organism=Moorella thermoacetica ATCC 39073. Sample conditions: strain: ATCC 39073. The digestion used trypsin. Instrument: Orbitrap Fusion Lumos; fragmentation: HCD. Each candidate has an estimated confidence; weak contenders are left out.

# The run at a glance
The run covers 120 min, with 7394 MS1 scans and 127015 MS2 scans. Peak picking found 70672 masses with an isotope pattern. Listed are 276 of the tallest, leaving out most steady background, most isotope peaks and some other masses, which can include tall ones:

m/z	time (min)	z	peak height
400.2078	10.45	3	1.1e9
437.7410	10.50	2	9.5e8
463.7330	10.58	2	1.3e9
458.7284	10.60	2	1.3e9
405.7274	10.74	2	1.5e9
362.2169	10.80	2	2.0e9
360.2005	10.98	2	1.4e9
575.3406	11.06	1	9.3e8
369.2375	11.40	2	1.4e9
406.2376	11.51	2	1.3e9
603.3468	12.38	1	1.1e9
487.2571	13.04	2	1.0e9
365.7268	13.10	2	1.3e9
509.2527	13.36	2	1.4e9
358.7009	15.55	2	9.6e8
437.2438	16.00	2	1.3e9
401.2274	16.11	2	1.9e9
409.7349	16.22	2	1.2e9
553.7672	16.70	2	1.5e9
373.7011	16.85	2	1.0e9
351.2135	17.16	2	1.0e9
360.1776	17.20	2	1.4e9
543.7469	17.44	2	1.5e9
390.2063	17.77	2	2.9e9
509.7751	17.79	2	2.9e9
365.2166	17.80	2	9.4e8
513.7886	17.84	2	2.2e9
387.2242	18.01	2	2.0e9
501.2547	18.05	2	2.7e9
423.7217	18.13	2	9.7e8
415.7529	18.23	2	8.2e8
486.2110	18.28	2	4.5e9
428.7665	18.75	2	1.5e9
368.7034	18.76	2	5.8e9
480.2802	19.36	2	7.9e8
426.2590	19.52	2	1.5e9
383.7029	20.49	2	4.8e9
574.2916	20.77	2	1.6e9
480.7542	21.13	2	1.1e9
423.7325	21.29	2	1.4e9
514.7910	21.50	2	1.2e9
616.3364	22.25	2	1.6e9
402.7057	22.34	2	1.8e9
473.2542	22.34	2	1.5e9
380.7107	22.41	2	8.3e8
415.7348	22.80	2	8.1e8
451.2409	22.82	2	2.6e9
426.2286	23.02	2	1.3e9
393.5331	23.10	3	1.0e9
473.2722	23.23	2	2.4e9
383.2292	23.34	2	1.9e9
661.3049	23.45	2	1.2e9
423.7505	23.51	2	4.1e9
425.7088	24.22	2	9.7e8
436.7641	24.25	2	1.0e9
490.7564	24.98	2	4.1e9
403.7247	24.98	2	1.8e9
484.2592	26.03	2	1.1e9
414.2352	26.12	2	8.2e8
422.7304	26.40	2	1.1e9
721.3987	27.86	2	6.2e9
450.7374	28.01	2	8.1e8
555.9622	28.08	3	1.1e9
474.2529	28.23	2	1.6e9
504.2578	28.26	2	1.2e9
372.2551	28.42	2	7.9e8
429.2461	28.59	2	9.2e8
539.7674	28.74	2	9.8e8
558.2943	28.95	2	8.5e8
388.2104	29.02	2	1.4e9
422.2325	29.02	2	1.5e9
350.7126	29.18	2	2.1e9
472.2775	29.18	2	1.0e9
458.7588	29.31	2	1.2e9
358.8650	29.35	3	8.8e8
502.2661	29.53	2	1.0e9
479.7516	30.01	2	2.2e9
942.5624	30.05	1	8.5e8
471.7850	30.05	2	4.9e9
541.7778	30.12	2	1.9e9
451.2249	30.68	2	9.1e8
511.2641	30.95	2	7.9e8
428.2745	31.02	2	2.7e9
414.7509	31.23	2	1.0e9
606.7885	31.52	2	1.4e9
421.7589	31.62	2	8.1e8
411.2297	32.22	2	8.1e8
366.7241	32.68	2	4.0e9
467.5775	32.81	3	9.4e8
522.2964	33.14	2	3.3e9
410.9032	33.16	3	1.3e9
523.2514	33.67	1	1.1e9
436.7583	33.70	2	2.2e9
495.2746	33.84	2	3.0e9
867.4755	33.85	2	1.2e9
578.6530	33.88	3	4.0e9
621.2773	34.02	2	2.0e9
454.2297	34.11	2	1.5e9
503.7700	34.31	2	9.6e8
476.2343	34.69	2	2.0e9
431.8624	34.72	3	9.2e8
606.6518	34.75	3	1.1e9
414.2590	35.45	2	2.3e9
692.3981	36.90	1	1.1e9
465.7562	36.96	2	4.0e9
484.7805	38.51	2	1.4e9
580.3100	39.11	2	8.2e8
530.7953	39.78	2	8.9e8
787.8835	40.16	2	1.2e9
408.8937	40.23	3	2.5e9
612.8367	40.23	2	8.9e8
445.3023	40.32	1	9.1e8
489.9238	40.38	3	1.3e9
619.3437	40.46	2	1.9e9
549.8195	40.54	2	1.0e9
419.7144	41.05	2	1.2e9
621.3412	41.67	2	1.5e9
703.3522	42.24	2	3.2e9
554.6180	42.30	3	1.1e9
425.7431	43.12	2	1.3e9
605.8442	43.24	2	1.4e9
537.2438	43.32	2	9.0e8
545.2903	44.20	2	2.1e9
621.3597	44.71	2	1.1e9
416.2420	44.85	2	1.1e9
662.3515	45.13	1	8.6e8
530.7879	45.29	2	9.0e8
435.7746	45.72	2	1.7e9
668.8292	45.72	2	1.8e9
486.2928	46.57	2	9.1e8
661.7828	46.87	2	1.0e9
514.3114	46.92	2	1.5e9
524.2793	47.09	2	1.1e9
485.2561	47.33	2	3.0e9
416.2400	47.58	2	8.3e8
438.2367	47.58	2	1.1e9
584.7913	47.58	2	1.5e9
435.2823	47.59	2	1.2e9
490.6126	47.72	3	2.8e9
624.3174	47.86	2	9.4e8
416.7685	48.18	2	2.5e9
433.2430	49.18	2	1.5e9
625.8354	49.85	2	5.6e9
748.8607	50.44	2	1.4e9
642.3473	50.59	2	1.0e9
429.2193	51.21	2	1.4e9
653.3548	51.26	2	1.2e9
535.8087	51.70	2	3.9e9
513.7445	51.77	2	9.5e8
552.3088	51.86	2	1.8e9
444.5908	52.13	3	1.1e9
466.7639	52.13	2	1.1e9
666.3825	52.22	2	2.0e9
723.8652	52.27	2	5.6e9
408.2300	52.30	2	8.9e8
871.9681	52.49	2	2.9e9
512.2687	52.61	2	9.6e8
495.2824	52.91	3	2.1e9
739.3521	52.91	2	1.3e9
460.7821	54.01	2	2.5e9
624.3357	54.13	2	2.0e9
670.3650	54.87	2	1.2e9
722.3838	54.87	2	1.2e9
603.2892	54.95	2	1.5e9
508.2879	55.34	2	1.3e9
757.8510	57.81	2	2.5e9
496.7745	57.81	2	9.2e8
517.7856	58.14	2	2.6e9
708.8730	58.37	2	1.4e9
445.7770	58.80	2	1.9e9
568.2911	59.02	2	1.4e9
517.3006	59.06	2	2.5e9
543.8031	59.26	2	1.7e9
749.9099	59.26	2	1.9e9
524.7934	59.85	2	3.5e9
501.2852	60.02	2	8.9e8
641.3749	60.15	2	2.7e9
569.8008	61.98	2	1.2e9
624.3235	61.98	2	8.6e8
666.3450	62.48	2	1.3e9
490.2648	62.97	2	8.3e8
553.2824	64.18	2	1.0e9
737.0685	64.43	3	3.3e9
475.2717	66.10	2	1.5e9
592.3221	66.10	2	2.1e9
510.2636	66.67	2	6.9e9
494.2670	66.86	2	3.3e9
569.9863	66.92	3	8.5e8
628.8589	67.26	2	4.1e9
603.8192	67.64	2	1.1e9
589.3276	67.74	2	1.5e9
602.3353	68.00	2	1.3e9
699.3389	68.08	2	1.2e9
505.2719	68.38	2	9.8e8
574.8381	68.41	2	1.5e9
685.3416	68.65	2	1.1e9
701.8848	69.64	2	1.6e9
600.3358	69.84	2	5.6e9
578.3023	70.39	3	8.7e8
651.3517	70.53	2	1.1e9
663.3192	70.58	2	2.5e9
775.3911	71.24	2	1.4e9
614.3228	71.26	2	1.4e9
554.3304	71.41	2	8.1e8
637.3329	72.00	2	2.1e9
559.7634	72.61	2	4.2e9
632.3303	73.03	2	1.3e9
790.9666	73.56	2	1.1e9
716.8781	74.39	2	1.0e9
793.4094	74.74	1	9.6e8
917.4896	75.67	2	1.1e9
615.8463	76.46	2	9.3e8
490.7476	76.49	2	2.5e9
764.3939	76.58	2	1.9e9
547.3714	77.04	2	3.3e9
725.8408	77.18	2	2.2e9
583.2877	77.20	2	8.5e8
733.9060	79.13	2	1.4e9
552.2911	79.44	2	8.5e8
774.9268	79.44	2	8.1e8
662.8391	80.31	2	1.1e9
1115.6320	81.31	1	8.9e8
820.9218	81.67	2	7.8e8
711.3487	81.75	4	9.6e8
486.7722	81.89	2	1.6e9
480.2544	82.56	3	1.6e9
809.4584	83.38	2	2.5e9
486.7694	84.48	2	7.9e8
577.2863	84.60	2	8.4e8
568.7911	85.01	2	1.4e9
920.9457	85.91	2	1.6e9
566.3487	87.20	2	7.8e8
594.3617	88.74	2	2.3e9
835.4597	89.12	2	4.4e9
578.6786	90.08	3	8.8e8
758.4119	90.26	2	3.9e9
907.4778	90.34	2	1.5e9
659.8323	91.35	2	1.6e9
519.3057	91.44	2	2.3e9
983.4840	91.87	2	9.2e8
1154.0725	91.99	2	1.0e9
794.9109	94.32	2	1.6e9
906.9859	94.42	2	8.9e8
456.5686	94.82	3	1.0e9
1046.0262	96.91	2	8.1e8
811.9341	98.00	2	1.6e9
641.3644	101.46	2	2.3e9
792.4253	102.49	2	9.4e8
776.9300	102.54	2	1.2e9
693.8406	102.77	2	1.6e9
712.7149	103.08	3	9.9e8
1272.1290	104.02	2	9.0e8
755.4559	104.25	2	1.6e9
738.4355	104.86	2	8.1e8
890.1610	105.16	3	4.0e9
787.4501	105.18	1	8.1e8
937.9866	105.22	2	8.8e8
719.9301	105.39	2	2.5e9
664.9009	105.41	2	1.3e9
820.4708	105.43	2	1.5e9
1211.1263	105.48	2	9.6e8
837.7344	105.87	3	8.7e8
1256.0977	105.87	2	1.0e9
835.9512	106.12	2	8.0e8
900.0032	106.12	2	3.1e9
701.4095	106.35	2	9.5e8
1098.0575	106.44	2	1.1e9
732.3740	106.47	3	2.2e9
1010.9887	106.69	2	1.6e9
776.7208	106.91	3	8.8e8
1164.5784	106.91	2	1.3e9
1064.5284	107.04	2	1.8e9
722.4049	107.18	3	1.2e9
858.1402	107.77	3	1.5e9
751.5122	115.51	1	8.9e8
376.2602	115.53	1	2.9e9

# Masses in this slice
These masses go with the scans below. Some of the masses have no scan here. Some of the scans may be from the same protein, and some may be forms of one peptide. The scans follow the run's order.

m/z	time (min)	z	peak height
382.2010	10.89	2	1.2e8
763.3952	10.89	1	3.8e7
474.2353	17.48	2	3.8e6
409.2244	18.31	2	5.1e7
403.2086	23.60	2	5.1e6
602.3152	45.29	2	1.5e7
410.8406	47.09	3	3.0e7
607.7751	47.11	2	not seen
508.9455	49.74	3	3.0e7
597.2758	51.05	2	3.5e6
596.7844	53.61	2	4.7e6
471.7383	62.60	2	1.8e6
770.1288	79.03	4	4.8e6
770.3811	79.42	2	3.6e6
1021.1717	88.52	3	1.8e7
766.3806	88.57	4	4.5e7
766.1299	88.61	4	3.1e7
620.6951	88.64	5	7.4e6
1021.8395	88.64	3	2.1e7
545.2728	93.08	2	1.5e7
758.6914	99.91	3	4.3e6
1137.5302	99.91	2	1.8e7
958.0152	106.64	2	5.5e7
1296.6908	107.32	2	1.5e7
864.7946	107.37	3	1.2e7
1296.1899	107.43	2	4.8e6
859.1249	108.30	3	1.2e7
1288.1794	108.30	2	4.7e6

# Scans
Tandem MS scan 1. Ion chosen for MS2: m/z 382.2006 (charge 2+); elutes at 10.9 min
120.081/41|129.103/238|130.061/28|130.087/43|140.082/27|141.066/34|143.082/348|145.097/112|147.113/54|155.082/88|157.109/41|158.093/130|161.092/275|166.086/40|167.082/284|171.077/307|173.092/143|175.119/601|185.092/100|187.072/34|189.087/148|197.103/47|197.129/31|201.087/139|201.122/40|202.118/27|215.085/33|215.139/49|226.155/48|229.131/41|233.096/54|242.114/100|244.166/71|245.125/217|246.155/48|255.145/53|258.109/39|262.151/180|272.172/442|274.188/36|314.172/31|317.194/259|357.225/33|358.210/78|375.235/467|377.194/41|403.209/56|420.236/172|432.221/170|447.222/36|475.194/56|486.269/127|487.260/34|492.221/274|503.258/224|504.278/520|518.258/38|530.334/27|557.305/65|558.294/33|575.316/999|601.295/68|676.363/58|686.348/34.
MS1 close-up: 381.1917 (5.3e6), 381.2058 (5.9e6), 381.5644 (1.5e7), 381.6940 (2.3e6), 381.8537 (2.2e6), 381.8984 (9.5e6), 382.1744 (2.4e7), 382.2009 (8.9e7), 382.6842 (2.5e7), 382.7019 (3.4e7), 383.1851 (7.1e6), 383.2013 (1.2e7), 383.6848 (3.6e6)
Explained peaks:
175.119: y1
262.151: y2
375.235: y3
504.278: y4
575.316: y5
676.363: y6
189.087: b2
157.109: y1-H2O
158.093: y1-NH3
245.125: y2-NH3
357.225: y3-H2O
358.210: y3-NH3
486.269: y4-H2O
557.305: y5-H2O
558.294: y5-NH3
171.077: b2-H2O
242.114: b3-H2O
161.092: a2
145.097: int(TA-CO)
155.082: int(TA-H2O)
173.092: int(TA)
201.087: int(AE)
201.122: int(IS)
314.172: int(AEI)
First choice: STAEISR, probability 0.99

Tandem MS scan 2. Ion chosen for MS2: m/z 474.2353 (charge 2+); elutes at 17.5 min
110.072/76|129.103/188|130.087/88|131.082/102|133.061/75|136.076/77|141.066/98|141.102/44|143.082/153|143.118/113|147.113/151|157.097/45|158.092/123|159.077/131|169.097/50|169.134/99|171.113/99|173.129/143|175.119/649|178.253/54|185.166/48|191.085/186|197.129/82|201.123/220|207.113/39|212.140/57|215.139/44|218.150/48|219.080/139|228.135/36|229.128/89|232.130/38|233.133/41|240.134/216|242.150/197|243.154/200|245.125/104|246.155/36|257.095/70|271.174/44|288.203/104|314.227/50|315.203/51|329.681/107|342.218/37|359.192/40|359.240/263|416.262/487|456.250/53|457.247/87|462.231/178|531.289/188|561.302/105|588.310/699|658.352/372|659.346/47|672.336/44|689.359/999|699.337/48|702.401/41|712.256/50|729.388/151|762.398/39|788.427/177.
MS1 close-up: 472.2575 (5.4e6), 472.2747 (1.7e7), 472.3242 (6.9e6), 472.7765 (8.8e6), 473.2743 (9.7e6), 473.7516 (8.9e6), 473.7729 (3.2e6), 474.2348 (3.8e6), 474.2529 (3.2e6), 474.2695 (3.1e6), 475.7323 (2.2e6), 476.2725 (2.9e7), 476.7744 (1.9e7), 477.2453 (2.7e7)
Explained peaks:
175.119: y1
462.231: y4
561.302: y5
658.352: y6
329.681: y6^2
729.388: y7
219.080: b2
158.092: y1-NH3
191.085: a2
First choice: SMAPVTADR, probability 0.99

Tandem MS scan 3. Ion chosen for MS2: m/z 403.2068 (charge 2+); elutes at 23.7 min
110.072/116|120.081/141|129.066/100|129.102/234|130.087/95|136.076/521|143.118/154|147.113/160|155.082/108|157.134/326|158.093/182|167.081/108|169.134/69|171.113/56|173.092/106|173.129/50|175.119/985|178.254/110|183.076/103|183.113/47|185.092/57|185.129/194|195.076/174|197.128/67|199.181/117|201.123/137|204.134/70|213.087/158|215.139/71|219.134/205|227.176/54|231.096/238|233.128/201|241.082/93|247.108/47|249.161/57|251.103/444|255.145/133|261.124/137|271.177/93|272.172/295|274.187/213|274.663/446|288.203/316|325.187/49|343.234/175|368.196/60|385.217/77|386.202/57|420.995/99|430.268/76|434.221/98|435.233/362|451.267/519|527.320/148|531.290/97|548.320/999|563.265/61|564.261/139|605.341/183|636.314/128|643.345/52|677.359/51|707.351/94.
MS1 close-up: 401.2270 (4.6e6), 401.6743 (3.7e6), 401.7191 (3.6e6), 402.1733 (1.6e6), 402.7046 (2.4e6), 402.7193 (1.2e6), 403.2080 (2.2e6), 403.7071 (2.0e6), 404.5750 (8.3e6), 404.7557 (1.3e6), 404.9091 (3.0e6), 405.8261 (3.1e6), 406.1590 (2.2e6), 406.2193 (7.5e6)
Explained peaks:
147.113: y1
343.234: y3
430.268: y4
527.320: y5
129.102: y1-H2O
130.087: y1-NH3
251.103: a2
136.076: imm. Y
First choice: DYPSPVK, probability 0.75; or something unlisted, probability 0.25

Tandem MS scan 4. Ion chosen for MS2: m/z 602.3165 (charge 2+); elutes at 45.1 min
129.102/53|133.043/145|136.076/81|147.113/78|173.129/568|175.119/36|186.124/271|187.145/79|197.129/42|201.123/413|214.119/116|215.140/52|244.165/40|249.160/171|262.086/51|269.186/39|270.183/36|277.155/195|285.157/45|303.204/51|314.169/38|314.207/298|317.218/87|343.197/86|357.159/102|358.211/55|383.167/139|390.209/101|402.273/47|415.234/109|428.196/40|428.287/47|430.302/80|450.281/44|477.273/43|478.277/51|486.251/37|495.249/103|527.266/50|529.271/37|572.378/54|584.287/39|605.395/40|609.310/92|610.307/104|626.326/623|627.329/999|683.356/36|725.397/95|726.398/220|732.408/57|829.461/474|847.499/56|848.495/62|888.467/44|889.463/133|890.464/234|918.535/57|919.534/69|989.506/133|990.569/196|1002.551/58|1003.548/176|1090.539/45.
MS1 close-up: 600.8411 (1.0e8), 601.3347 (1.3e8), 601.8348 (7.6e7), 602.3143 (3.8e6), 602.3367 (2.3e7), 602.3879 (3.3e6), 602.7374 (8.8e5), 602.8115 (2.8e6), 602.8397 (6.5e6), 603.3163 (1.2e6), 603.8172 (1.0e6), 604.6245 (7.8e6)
Explained peaks:
147.113: y1
303.204: y3
402.273: y4
572.378: y6
732.408: y7
829.461: y8
415.234: y8^2
495.249: y9^2
1090.539: y10
215.140: b2
129.102: y1-H2O
197.129: b2-H2O
357.159: b3-H2O
187.145: a2
133.043: imm. C(cam)
First choice: ITC[Carbamidomethyl]PC[Carbamidomethyl]GLVGVK, probability 0.99
Looks chimeric with: SILYVPGNNPK, charge 2, m/z 601.33; its peaks: b2 201.123, y2 244.165, b3 314.207, y3 358.211, b4 477.273, y5 529.271, y6 626.326, y7 725.397

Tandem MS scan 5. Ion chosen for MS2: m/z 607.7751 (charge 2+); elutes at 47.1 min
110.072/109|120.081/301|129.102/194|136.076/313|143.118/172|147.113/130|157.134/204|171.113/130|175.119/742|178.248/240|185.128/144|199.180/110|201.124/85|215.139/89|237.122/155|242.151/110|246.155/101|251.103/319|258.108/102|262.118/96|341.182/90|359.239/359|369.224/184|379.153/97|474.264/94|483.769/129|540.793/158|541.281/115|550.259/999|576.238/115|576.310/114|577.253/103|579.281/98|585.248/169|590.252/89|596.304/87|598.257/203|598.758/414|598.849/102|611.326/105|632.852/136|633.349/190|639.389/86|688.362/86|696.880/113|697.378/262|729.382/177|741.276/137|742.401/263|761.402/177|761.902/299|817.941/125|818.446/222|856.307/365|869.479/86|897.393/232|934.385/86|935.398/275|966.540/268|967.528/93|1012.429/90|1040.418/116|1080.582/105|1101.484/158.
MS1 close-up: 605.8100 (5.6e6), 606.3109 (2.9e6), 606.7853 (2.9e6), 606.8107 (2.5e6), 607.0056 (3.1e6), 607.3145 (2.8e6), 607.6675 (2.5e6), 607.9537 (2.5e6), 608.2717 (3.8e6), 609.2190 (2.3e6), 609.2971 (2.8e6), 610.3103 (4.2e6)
Explained peaks:
175.119: y1
246.155: y2
359.239: y3
474.264: y4
550.259: y10^2
590.252: b6
741.276: b7
856.307: b8
1040.418: b10
1012.429: a10
120.081: imm. F
First choice: DAGFQAEDIAR with a sodium ion in place of a proton (+21.982 Da) (unlocalised), probability 0.90

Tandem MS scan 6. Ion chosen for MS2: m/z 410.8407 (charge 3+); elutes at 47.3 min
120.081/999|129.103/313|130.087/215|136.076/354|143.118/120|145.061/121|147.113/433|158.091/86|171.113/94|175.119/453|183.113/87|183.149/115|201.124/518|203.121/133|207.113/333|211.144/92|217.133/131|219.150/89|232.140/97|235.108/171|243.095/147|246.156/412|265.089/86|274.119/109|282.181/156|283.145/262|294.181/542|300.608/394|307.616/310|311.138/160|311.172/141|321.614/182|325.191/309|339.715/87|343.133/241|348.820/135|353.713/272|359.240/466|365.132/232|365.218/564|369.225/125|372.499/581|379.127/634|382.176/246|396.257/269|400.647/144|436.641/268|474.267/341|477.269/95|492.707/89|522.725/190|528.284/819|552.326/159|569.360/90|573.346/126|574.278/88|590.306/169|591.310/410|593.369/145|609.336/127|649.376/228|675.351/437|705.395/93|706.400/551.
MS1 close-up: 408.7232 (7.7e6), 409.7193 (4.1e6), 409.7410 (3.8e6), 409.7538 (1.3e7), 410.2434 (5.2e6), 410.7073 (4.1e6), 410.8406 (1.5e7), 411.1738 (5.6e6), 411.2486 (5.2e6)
Relative to scan 5, the neutral mass is about 15.96 Da heavier. Shared peaks include scan 5's y1, y2, y3 and y4.
Explained peaks:
175.119: y1
246.156: y2
359.240: y3
474.267: y4
522.725: y9^2
348.820: y9^3
372.499: y10^3
158.091: y1-NH3
120.081: imm. F
First choice: DAGFQAEDIAR with a calcium ion in place of two protons (+37.947 Da) (unlocalised), probability 0.75; or something unlisted, probability 0.25

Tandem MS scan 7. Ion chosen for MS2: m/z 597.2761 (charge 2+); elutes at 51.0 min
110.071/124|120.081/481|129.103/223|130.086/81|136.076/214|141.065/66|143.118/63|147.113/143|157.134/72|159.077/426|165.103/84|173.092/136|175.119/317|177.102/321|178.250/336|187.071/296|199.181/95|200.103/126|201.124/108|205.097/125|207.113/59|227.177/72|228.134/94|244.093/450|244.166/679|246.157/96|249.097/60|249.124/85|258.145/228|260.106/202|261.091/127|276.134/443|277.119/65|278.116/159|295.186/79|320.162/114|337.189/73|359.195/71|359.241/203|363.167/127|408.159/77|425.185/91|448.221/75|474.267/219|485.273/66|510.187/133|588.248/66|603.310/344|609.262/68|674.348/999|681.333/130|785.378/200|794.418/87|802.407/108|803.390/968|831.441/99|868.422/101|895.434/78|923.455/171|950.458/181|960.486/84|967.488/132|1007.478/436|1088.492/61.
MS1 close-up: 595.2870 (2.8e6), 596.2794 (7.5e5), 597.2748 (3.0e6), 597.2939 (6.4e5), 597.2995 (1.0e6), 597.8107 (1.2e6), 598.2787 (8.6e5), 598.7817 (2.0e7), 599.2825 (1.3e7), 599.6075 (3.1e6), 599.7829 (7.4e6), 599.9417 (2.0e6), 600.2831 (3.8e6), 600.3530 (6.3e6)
Compared with scan 5, the neutral mass is about 21.00 Da lighter. The peaks in common include scan 5's y1, y2, y3 and y4.
Explained peaks:
175.119: y1
246.157: y2
359.241: y3
474.267: y4
603.310: y5
674.348: y6
803.390: y7
950.458: y8
1007.478: y9
187.071: b2
244.093: b3
785.378: y7-H2O
159.077: a2
177.102: int(GF-CO)
205.097: int(GF)
249.124: int(FQ[Deamidated]-CO)
276.134: int(AGF)
277.119: int(FQ[Deamidated])
120.081: imm. F
First choice: DAGFQ[Deamidated]AEDIAR, probability 0.99

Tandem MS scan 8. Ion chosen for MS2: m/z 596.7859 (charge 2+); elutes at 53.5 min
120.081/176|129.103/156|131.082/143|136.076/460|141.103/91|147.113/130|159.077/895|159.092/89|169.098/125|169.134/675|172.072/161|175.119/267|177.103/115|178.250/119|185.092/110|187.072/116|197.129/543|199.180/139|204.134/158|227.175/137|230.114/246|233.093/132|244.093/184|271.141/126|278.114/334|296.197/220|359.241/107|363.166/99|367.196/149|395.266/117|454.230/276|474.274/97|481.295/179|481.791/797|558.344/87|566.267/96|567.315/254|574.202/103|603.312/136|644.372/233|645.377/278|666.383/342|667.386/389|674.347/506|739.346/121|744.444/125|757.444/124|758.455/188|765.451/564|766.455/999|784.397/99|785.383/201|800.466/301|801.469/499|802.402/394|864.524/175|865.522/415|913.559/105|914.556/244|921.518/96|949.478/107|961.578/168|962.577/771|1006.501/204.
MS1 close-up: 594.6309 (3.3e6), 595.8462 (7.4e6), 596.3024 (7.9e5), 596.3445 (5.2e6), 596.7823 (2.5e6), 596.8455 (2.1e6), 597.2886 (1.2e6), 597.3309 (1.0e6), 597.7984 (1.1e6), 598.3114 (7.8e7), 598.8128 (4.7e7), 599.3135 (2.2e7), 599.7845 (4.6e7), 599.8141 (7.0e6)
Relative to scan 7, this peptide measures about 0.98 Da lighter. Recurring here: that scan's b2, b3, y1, y3, y4, y5 and y6. Moved by the same mass: that scan's y7 to 802.402, y8 to 949.478, y9 to 1006.501.
Explained peaks:
175.119: y1
359.241: y3
474.274: y4
603.312: y5
674.347: y6
802.402: y7
949.478: y8
1006.501: y9
187.072: b2
244.093: b3
784.397: y7-H2O
785.383: y7-NH3
159.077: a2
120.081: imm. F
First choice: DAGFQAEDIAR, probability 0.99
Looks chimeric with: TGAPVVVLSYGK, charge 2, m/z 595.85; its peaks: y1 147.113, y2 204.134, b3 230.114, y3 367.196, y4 454.230, y5 567.315, y6 666.383, y7 765.451, y8 864.524, y9 961.578

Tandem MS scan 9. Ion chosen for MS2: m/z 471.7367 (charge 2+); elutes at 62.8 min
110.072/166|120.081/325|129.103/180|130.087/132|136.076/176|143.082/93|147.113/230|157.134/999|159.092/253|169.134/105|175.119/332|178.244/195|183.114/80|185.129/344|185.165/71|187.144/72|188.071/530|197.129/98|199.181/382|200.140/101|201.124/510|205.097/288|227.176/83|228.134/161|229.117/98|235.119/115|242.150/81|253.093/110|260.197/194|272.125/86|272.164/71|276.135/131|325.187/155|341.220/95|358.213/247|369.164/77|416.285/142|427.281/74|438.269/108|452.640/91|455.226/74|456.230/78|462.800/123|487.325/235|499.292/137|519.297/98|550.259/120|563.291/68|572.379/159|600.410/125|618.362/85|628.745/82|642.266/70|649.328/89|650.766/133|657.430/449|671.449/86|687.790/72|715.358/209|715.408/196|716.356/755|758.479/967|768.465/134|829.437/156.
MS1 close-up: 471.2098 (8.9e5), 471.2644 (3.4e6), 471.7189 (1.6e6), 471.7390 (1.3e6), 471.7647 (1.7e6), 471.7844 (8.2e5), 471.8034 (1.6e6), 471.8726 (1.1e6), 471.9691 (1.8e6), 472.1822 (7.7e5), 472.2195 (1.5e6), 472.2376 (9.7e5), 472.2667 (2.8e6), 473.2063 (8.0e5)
Explained peaks:
205.097: y1
276.135: y2
253.093: b2
550.259: b5-H2O
649.328: b6-H2O
110.072: imm. H
159.092: imm. W
First choice: HDLTTVAW, probability 0.50; or something unlisted, probability 0.50

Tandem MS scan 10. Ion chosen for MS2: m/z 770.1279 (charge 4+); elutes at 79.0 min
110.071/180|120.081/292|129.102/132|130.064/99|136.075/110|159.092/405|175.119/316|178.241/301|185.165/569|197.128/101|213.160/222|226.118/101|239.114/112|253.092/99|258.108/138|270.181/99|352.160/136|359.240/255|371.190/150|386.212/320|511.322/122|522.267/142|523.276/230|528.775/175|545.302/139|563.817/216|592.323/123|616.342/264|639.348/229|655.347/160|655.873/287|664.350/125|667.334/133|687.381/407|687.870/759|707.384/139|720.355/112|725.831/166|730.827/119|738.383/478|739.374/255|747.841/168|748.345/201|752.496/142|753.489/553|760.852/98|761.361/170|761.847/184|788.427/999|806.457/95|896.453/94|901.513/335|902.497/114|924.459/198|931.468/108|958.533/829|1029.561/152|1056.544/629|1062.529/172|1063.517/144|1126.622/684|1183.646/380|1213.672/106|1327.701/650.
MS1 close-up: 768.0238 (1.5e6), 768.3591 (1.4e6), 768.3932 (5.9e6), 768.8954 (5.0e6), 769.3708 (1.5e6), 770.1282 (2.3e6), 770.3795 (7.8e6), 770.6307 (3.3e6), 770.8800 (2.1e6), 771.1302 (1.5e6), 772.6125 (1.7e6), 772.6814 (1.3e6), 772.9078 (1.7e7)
Explained peaks:
175.119: y1
386.212: y3
523.276: y4
707.384: y6
806.457: y7
639.348: y11^2
687.870: y12^2
896.453: y16^2
253.092: b2
667.334: b6
738.383: b7
924.459: b8
655.873: y12-CH4SO^2
720.355: b7-H2O
110.071: imm. H
120.081: imm. F
159.092: imm. W
First choice: HDLTTVAWFSQESSNPPQVM[Oxidation]VALHPNR, probability 0.90

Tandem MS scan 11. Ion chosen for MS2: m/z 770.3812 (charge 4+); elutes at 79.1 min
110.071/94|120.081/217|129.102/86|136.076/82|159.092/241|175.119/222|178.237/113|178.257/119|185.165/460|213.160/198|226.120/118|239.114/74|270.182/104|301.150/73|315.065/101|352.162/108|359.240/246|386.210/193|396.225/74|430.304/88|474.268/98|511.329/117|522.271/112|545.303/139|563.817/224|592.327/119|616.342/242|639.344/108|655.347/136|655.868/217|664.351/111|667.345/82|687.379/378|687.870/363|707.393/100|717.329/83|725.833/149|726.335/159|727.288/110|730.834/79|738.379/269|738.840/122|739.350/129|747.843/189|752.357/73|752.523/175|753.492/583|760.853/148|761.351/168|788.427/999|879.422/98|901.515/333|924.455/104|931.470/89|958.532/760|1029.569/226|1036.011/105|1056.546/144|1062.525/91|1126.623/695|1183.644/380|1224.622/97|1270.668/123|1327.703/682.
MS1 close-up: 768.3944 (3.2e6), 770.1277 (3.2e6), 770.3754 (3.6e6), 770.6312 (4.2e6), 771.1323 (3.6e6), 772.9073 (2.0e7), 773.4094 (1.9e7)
Explained peaks:
175.119: y1
386.210: y3
707.393: y6
639.344: y11^2
687.870: y12^2
667.345: b6
738.379: b7
924.455: b8
655.868: y12-CH4SO^2
110.071: imm. H
120.081: imm. F
159.092: imm. W
First choice: HDLTTVAWFSQESSNPPQVM[Oxidation]VALHPNR picked at isotope +1, probability 0.85; or something unlisted, probability 0.15

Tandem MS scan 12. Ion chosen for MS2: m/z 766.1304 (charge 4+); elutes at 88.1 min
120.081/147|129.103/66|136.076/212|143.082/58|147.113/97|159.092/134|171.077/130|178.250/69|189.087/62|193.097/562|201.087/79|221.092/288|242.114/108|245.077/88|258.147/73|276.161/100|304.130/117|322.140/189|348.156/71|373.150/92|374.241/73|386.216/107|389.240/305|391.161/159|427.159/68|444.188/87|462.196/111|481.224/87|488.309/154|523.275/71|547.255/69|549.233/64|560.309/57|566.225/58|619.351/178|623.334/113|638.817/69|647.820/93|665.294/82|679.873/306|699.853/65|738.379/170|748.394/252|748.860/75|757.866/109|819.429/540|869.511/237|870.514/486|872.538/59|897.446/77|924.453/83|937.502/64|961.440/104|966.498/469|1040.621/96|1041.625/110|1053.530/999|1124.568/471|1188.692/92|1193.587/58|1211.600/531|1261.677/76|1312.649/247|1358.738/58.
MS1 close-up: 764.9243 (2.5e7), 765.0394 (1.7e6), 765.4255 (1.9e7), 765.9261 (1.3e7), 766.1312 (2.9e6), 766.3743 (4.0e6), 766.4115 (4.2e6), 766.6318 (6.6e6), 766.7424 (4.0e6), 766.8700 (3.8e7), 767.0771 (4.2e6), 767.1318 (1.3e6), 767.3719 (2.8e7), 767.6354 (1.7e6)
Relative to scan 10, this peptide measures about 15.99 Da lighter. Recurring here: that scan's b7, b8, y3 and y4. Shifted by that mass, divided by the ion's charge: that scan's y12^2 to 679.873.
Explained peaks:
386.216: y3
523.275: y4
937.502: y8
1261.677: y11
1358.738: y12
679.873: y12^2
738.379: b7
924.453: b8
120.081: imm. F
159.092: imm. W
First choice: HDLTTVAWFSQESSNPPQVMVALHPNR, probability 0.90
Looks chimeric with: GYTSASFAEMVLEK, charge 2, m/z 766.87; its peaks: y1 147.113, b2 221.092, b3 322.140, y3 389.240, y4 488.309, y5 619.351, y6 748.394, y7 819.429, y8 966.498, y9 1053.530, y10 1124.568, y11 1211.600, y12 1312.649

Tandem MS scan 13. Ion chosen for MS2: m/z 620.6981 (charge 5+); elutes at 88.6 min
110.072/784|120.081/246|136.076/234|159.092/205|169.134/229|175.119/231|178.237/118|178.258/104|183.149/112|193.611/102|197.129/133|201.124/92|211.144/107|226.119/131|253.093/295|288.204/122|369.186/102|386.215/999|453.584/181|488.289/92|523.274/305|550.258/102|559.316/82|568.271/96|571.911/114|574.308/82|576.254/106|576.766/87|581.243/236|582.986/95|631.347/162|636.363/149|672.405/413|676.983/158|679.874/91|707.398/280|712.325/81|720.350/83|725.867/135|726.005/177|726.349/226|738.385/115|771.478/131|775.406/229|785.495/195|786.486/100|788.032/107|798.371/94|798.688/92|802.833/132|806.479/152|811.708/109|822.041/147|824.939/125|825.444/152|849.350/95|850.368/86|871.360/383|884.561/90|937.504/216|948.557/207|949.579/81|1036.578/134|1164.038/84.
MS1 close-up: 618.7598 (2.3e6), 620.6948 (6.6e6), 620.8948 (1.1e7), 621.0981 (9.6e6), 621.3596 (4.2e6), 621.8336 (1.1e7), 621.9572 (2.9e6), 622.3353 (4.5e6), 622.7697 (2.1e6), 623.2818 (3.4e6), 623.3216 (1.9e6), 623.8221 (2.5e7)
Relative to scan 12, the neutral mass is about 37.96 Da heavier. The peaks in common include scan 12's b7, y3, y4, y8 and y12^2.
Explained peaks:
175.119: y1
386.215: y3
193.611: y3^2
523.274: y4
636.363: y5
707.398: y6
937.504: y8
1036.578: y9
631.347: y11^2
679.874: y12^2
453.584: y12^3
676.983: y18^3
726.005: y19^3
788.032: y20^3
811.708: y21^3
253.093: b2
568.271: b5
738.385: b7
871.360: b15^2
369.186: y3-NH3
574.308: y10-NH3^2
550.258: b5-H2O
201.124: int(TV)
226.119: int(PQ)
110.072: imm. H
120.081: imm. F
159.092: imm. W
First choice: HDLTTVAWFSQESSNPPQVMVALHPNR and a potassium ion in place of a proton (+37.956 Da), position not fixed by the fragments, probability 0.90

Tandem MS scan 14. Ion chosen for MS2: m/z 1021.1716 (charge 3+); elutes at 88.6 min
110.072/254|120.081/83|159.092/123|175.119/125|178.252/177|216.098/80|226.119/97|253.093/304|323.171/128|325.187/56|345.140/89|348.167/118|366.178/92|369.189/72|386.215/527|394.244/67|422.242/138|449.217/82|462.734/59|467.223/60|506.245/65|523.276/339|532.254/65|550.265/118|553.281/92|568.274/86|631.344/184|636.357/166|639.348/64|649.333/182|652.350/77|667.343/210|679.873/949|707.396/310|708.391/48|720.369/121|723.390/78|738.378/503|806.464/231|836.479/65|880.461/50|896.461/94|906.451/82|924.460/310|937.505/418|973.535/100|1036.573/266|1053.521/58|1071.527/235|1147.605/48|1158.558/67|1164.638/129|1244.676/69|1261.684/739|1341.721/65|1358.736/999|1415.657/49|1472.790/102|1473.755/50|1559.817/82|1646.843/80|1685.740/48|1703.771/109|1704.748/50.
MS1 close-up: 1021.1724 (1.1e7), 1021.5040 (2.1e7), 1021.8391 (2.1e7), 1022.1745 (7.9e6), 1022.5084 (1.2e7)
The same neutral mass as scan 12, at another charge. Shared peaks include that scan's b7, b8, y3, y4, y8, y11, y12 and y12^2.
Explained peaks:
175.119: y1
386.215: y3
523.276: y4
636.357: y5
707.396: y6
806.464: y7
937.505: y8
1036.573: y9
1164.638: y10
1261.684: y11
631.344: y11^2
1358.736: y12
679.873: y12^2
1472.790: y13
1559.817: y14
1646.843: y15
253.093: b2
366.178: b3
467.223: b4
568.274: b5
667.343: b6
738.378: b7
924.460: b8
462.734: b8^2
1071.527: b9
1158.558: b10
1415.657: b12
1703.771: b15
369.189: y3-NH3
506.245: y4-NH3
1147.605: y10-NH3
1341.721: y12-NH3
348.167: b3-H2O
449.217: b4-H2O
550.265: b5-H2O
649.333: b6-H2O
720.369: b7-H2O
906.451: b8-H2O
1053.521: b9-H2O
639.348: a6
896.461: a8
216.098: int(SQ)
226.119: int(PQ)
323.171: int(PPQ)
325.187: int(PQV)
345.140: int(SQE)
422.242: int(PPQV)
553.281: int(PPQVM)
652.350: int(PPQVMV)
110.072: imm. H
120.081: imm. F
159.092: imm. W
First choice: HDLTTVAWFSQESSNPPQVMVALHPNR, probability 0.99

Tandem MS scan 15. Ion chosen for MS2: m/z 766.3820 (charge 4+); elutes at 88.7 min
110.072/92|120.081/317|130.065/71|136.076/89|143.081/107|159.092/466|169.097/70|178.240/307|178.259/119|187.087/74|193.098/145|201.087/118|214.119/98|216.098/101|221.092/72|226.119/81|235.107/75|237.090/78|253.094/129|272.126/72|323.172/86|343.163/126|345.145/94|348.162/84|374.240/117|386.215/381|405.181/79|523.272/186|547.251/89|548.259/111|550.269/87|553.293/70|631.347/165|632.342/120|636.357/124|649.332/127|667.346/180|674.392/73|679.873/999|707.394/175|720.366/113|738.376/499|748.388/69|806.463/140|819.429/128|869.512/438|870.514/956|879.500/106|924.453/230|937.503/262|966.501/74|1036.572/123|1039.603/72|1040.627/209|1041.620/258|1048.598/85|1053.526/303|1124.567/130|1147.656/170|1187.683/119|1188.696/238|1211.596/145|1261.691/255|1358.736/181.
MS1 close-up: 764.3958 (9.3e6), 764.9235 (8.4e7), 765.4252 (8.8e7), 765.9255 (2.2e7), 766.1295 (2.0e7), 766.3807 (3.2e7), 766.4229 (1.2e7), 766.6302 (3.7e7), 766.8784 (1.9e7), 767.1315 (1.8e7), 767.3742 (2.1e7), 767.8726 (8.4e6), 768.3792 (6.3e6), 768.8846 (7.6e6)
Explained peaks:
386.215: y3
523.272: y4
636.357: y5
707.394: y6
806.463: y7
937.503: y8
1036.572: y9
1261.691: y11
631.347: y11^2
1358.736: y12
679.873: y12^2
253.094: b2
667.346: b6
738.376: b7
924.453: b8
348.162: b3-H2O
550.269: b5-H2O
649.332: b6-H2O
720.366: b7-H2O
1053.526: b9-H2O
216.098: int(SQ)
226.119: int(PQ)
235.107: int(FS)
323.172: int(PPQ)
110.072: imm. H
120.081: imm. F
159.092: imm. W
First choice: HDLTTVAWFSQESSNPPQVMVALHPNR picked at isotope +1, probability 0.95

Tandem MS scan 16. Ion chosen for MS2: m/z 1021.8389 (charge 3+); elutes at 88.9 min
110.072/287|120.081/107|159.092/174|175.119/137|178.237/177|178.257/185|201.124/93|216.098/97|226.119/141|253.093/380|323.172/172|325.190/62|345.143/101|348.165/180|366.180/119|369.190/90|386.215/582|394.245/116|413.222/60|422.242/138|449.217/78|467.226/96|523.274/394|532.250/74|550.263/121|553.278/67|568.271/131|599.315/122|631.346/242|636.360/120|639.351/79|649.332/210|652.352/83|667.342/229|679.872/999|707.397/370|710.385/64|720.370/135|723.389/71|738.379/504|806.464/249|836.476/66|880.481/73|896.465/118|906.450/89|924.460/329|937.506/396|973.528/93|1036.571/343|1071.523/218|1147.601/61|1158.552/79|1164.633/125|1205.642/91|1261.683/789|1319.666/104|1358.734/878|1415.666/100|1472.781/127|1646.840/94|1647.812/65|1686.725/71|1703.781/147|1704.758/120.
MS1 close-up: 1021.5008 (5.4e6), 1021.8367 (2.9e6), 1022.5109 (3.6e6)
Explained peaks:
175.119: y1
386.215: y3
523.274: y4
636.360: y5
707.397: y6
806.464: y7
937.506: y8
1036.571: y9
1164.633: y10
1261.683: y11
631.346: y11^2
1358.734: y12
679.872: y12^2
1472.781: y13
1646.840: y15
253.093: b2
366.180: b3
467.226: b4
568.271: b5
667.342: b6
738.379: b7
924.460: b8
1071.523: b9
1158.552: b10
1415.666: b12
1703.781: b15
369.190: y3-NH3
1147.601: y10-NH3
348.165: b3-H2O
449.217: b4-H2O
550.263: b5-H2O
649.332: b6-H2O
720.370: b7-H2O
906.450: b8-H2O
1686.725: b15-NH3
639.351: a6
710.385: a7
896.465: a8
201.124: int(TV)
216.098: int(SQ)
226.119: int(PQ)
323.172: int(PPQ)
325.190: int(PQV)
345.143: int(SQE)
422.242: int(PPQV)
553.278: int(PPQVM)
652.352: int(PPQVMV)
110.072: imm. H
120.081: imm. F
159.092: imm. W
First choice: HDLTTVAWFSQESSNPPQVMVALHPNR picked at isotope +2, probability 0.98

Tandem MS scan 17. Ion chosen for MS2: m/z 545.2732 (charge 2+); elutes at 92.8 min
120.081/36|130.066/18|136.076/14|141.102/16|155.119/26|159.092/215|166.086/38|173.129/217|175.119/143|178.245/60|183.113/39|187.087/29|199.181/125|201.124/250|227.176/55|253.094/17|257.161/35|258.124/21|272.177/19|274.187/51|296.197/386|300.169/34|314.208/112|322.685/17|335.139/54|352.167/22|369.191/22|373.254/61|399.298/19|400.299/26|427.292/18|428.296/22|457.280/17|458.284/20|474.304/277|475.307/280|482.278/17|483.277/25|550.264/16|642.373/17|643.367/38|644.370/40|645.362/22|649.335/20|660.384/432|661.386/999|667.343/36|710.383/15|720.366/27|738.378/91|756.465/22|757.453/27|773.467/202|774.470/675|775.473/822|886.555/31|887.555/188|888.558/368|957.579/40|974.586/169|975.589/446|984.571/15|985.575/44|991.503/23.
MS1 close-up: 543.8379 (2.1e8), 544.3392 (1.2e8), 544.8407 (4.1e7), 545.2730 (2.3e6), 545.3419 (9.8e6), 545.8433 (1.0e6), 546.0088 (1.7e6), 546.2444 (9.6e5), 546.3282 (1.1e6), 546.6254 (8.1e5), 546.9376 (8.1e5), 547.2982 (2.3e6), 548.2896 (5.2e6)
Compared with scan 14, the neutral mass is about 1971.96 Da lighter. Shared peaks include scan 14's b2, b6 and b7.
Explained peaks:
166.086: y1
352.167: y2
253.094: b2
667.343: b6
738.378: b7
550.264: b5-H2O
649.335: b6-H2O
720.366: b7-H2O
710.383: a7
120.081: imm. F
159.092: imm. W
First choice: HDLTTVAWF, probability 0.60; or something unlisted, probability 0.40

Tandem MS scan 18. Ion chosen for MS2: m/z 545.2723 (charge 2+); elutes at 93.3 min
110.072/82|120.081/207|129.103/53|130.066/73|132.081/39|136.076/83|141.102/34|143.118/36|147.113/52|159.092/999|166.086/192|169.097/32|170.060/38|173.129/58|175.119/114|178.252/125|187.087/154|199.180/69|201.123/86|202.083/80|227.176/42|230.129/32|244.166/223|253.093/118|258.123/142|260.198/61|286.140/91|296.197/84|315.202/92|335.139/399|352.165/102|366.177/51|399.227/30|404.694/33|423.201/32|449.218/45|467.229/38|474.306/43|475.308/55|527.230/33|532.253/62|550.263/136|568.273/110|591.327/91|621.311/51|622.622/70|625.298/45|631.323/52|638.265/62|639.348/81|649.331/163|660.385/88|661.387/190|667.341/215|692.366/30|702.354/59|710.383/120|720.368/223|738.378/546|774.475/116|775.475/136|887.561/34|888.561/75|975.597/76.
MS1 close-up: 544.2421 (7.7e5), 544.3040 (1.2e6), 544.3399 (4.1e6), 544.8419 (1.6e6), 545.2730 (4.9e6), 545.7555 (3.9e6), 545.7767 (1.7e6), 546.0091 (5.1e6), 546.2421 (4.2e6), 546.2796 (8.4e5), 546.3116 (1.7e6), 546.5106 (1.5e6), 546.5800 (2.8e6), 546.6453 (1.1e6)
Compared with scan 14, the neutral mass is about 1971.96 Da lighter. The peaks in common include scan 14's b2, b3, b4, b5, b6 and b7.
Explained peaks:
166.086: y1
352.165: y2
423.201: y3
253.093: b2
366.177: b3
467.229: b4
568.273: b5
667.341: b6
738.378: b7
449.218: b4-H2O
550.263: b5-H2O
649.331: b6-H2O
720.368: b7-H2O
639.348: a6
710.383: a7
173.129: int(TV-CO)
201.123: int(TV)
230.129: int(AW-CO)
258.123: int(AW)
110.072: imm. H
120.081: imm. F
159.092: imm. W
First choice: HDLTTVAWF, probability 0.99

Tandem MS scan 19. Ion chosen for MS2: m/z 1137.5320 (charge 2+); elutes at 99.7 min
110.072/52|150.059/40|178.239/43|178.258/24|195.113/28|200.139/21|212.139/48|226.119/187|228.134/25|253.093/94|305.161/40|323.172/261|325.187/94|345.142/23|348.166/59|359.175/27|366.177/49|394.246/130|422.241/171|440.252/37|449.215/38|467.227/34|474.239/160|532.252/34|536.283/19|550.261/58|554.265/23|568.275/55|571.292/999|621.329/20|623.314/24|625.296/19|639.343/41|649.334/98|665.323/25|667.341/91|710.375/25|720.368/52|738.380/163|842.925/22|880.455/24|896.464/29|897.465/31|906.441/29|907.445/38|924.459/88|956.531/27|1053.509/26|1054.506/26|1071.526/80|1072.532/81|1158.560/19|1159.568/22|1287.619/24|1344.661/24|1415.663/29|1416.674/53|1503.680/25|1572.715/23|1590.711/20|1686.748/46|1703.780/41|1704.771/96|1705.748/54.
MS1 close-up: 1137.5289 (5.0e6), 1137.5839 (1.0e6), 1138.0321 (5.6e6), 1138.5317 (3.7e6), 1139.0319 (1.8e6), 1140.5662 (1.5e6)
Relative to scan 12, the neutral mass is about 787.44 Da lighter. The peaks in common include scan 12's b7 and b8. Shifted by that mass: scan 12's y8 to 150.059 (y1 here), y11 to 474.239 (y4 here), y12 to 571.292 (y5 here).
Explained peaks:
150.059: y1
474.239: y4
571.292: y5
253.093: b2
366.177: b3
467.227: b4
568.275: b5
667.341: b6
738.380: b7
924.459: b8
1071.526: b9
1158.560: b10
1415.663: b12
1703.780: b15
359.175: y3-H2O
554.265: y5-NH3
348.166: b3-H2O
449.215: b4-H2O
550.261: b5-H2O
649.334: b6-H2O
720.368: b7-H2O
906.441: b8-H2O
1053.509: b9-H2O
1686.748: b15-NH3
639.343: a6
896.464: a8
195.113: int(PP)
200.139: int(QV-CO)
226.119: int(PQ)
228.134: int(QV)
323.172: int(PPQ)
325.187: int(PQV)
345.142: int(SQE)
422.241: int(PPQV)
110.072: imm. H
897.465: a8+i
1054.506: b9-H2O+i
1072.532: b9+i
1159.568: b10+i
First choice: HDLTTVAWFSQESSNPPQVM, probability 0.99

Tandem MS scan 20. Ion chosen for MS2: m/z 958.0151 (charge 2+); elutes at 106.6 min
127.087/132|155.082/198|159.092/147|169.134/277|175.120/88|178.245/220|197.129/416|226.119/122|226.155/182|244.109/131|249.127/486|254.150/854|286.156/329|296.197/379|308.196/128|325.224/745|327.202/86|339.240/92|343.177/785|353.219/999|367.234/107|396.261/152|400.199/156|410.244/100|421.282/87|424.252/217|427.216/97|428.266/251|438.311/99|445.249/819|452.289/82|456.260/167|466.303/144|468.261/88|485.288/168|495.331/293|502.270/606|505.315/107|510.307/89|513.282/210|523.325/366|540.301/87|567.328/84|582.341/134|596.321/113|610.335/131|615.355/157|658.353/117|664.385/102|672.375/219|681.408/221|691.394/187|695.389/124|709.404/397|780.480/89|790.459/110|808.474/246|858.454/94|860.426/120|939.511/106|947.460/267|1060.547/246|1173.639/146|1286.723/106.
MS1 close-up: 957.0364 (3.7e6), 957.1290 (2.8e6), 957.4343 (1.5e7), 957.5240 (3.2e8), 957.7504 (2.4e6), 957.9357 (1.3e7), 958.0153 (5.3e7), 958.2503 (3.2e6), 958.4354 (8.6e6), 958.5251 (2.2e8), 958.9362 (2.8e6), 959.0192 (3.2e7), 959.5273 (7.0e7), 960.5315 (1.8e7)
Explained peaks:
175.120: y1
658.353: y6
860.426: y8
947.460: y9
1060.547: y10
1173.639: y11
1286.723: y12
343.177: y3-H2O
First choice: TTPSLELLLSMAPVTADR, probability 0.80; or something unlisted, probability 0.20

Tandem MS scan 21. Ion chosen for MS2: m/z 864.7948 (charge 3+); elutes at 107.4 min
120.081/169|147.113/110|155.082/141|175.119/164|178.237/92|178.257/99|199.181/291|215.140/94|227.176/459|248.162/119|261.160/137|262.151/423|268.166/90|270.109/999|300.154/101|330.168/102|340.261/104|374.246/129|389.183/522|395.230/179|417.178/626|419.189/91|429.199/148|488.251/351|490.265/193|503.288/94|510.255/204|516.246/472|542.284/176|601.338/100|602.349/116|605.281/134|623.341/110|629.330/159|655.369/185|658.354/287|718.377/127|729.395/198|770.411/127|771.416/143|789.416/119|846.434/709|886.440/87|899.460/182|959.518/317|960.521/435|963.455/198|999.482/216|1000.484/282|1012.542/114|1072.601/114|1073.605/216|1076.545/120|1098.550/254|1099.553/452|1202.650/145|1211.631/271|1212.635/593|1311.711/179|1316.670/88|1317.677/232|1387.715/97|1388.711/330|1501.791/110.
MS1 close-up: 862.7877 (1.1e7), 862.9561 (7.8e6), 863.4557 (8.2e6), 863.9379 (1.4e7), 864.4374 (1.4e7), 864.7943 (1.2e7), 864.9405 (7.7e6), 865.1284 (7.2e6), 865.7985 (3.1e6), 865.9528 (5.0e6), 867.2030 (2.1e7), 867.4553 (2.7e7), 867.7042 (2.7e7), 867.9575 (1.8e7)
Explained peaks:
175.119: y1
658.354: y6
729.395: y7
963.455: y9
1076.545: y10
215.140: b2
330.168: b3
899.460: y9-CH4SO
1012.542: y10-CH4SO
120.081: imm. F
First choice: LTDLAFTTPSLELLLSM[Oxidation]APVTADR picked at isotope +1, probability 0.85; or something unlisted, probability 0.15

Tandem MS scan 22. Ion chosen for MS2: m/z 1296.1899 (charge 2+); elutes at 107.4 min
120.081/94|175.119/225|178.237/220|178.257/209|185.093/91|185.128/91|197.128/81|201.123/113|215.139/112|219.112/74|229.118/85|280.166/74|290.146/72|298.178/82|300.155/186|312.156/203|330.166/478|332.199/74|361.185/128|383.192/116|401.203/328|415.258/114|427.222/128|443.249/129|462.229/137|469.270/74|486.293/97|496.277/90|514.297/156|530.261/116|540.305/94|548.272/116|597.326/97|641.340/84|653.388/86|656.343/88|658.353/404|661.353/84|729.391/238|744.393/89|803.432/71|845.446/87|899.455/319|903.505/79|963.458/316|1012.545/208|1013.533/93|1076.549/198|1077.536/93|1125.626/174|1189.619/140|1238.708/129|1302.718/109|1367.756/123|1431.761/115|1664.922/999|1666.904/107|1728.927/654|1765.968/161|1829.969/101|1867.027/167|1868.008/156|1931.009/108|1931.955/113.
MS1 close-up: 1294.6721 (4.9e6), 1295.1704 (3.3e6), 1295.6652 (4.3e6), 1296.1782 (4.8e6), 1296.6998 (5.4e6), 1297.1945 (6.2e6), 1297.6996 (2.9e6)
Relative to scan 2, the neutral mass is about 1643.91 Da heavier. The peaks in common include scan 2's y1, y4, y6 and y7.
Explained peaks:
175.119: y1
290.146: y2
361.185: y3
462.229: y4
658.353: y6
729.391: y7
963.458: y9
1076.549: y10
1189.619: y11
1302.718: y12
1431.761: y13
1728.927: y16
1829.969: y17
1931.009: y18
215.139: b2
330.166: b3
443.249: b4
514.297: b5
661.353: b6
899.455: y9-CH4SO
1012.545: y10-CH4SO
1125.626: y11-CH4SO
1238.708: y12-CH4SO
1367.756: y13-CH4SO
1664.922: y16-CH4SO
1765.968: y17-CH4SO
1867.027: y18-CH4SO
197.128: b2-H2O
312.156: b3-H2O
496.277: b5-H2O
744.393: b7-H2O
845.446: b8-H2O
415.258: a4
486.293: a5
185.093: int(PS)
185.128: int(LA)
201.123: int(SL)
219.112: int(AF)
229.118: int(DL)
280.166: int(PSL-H2O)
298.178: int(PSL)
300.155: int(DLA)
332.199: int(LAF)
401.203: int(TDLA)
427.222: int(PSLE)
540.305: int(PSLEL)
653.388: int(PSLELL)
120.081: imm. F
First choice: LTDLAFTTPSLELLLSM[Oxidation]APVTADR, probability 0.99

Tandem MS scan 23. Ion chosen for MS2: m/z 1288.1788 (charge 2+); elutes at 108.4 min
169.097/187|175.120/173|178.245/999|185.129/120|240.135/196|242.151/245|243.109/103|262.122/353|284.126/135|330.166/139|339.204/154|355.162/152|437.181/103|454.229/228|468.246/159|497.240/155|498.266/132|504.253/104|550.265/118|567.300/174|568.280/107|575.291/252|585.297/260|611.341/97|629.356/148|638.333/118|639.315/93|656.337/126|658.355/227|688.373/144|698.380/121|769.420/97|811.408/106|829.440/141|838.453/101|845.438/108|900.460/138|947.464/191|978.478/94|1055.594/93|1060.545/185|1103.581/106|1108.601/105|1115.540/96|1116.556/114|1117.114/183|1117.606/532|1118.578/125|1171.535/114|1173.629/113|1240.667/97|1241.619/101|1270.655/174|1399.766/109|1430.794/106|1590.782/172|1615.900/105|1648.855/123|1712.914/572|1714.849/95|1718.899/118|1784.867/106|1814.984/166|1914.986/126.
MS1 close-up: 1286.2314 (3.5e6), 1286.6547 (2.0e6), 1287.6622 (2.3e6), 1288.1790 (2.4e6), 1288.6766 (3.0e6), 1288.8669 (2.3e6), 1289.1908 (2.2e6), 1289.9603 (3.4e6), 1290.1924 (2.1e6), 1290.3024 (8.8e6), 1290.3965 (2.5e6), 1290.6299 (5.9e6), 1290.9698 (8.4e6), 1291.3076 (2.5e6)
Relative to scan 22, the neutral mass is about 16.02 Da lighter. Shared peaks include scan 22's b3, y1 and y6. Shifted by that mass: that scan's y10 to 1060.545, y16 to 1712.914.
Explained peaks:
175.120: y1
658.355: y6
947.464: y9
1060.545: y10
1173.629: y11
1712.914: y16
330.166: b3
845.438: b8-H2O
First choice: LTDLAFTTPSLELLLSMAPVTADR, probability 0.90

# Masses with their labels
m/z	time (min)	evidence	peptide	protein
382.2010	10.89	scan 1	STAEISR	Flavin reductase-like, FMN-binding protein (Q2RGE5)
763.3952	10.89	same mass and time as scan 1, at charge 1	STAEISR	Flavin reductase-like, FMN-binding protein (Q2RGE5)
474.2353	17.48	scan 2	SMAPVTADR	Iron-containing alcohol dehydrogenase (Q2RH78)
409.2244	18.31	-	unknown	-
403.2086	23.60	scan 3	DYPSPVK (uncertain)	-
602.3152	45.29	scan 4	ITC[Carbamidomethyl]PC[Carbamidomethyl]GLVGVK	Flavin reductase-like, FMN-binding protein (Q2RGE5)
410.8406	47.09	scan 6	DAGFQAEDIAR with a calcium ion in place of two protons (+37.947 Da) (unlocalised) (uncertain)	Iron-containing alcohol dehydrogenase (Q2RH78), if the peptide is right
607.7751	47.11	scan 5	DAGFQAEDIAR with a sodium ion in place of a proton (+21.982 Da); the site is not settled	Iron-containing alcohol dehydrogenase (Q2RH78)
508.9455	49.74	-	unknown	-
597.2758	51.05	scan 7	DAGFQ[Deamidated]AEDIAR	Iron-containing alcohol dehydrogenase (Q2RH78)
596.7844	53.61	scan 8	DAGFQAEDIAR	Iron-containing alcohol dehydrogenase (Q2RH78)
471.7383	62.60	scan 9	HDLTTVAW (only a guess)	Flavin reductase-like, FMN-binding protein (Q2RGE5), if the peptide is right
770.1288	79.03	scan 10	HDLTTVAWFSQESSNPPQVM[Oxidation]VALHPNR	Flavin reductase-like, FMN-binding protein (Q2RGE5)
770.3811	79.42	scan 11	HDLTTVAWFSQESSNPPQVM[Oxidation]VALHPNR picked at isotope +1	Flavin reductase-like, FMN-binding protein (Q2RGE5)
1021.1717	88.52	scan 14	HDLTTVAWFSQESSNPPQVMVALHPNR	Flavin reductase-like, FMN-binding protein (Q2RGE5)
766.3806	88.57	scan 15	HDLTTVAWFSQESSNPPQVMVALHPNR picked at isotope +1	Flavin reductase-like, FMN-binding protein (Q2RGE5)
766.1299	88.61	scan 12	HDLTTVAWFSQESSNPPQVMVALHPNR	Flavin reductase-like, FMN-binding protein (Q2RGE5)
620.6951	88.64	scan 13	HDLTTVAWFSQESSNPPQVMVALHPNR and a potassium ion in place of a proton (+37.956 Da), position not fixed by the fragments	Flavin reductase-like, FMN-binding protein (Q2RGE5)
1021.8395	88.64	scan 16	HDLTTVAWFSQESSNPPQVMVALHPNR picked at isotope +2	Flavin reductase-like, FMN-binding protein (Q2RGE5)
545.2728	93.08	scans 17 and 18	HDLTTVAWF	Flavin reductase-like, FMN-binding protein (Q2RGE5)
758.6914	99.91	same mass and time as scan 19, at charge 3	HDLTTVAWFSQESSNPPQVM	Flavin reductase-like, FMN-binding protein (Q2RGE5)
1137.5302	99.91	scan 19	HDLTTVAWFSQESSNPPQVM	Flavin reductase-like, FMN-binding protein (Q2RGE5)
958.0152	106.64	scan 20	TTPSLELLLSMAPVTADR (uncertain)	Iron-containing alcohol dehydrogenase (Q2RH78), if the peptide is right
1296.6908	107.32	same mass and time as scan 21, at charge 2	LTDLAFTTPSLELLLSM[Oxidation]APVTADR picked at isotope +1	Iron-containing alcohol dehydrogenase (Q2RH78)
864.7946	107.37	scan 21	LTDLAFTTPSLELLLSM[Oxidation]APVTADR picked at isotope +1	Iron-containing alcohol dehydrogenase (Q2RH78)
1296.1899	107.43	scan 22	LTDLAFTTPSLELLLSM[Oxidation]APVTADR	Iron-containing alcohol dehydrogenase (Q2RH78)
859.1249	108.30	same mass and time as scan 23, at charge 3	LTDLAFTTPSLELLLSMAPVTADR	Iron-containing alcohol dehydrogenase (Q2RH78)
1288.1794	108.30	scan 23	LTDLAFTTPSLELLLSMAPVTADR	Iron-containing alcohol dehydrogenase (Q2RH78)

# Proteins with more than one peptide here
- Scans 1, 4, 10, 11, 12, 13, 14, 15, 16, 18 and 19: 5 peptides of Flavin reductase-like, FMN-binding protein (Moth_2205, Q2RGE5). These scans cover residues 2-8, 13-23 and 28-54 of its 162 residues. Scans 9 and 17 may belong here too.
- Scans 2, 5, 7, 8, 21, 22 and 23: 3 peptides of Iron-containing alcohol dehydrogenase (Moth_1911, Q2RH78). These scans cover residues 354-388 of its 399 residues. Scans 6 and 20 may belong here too.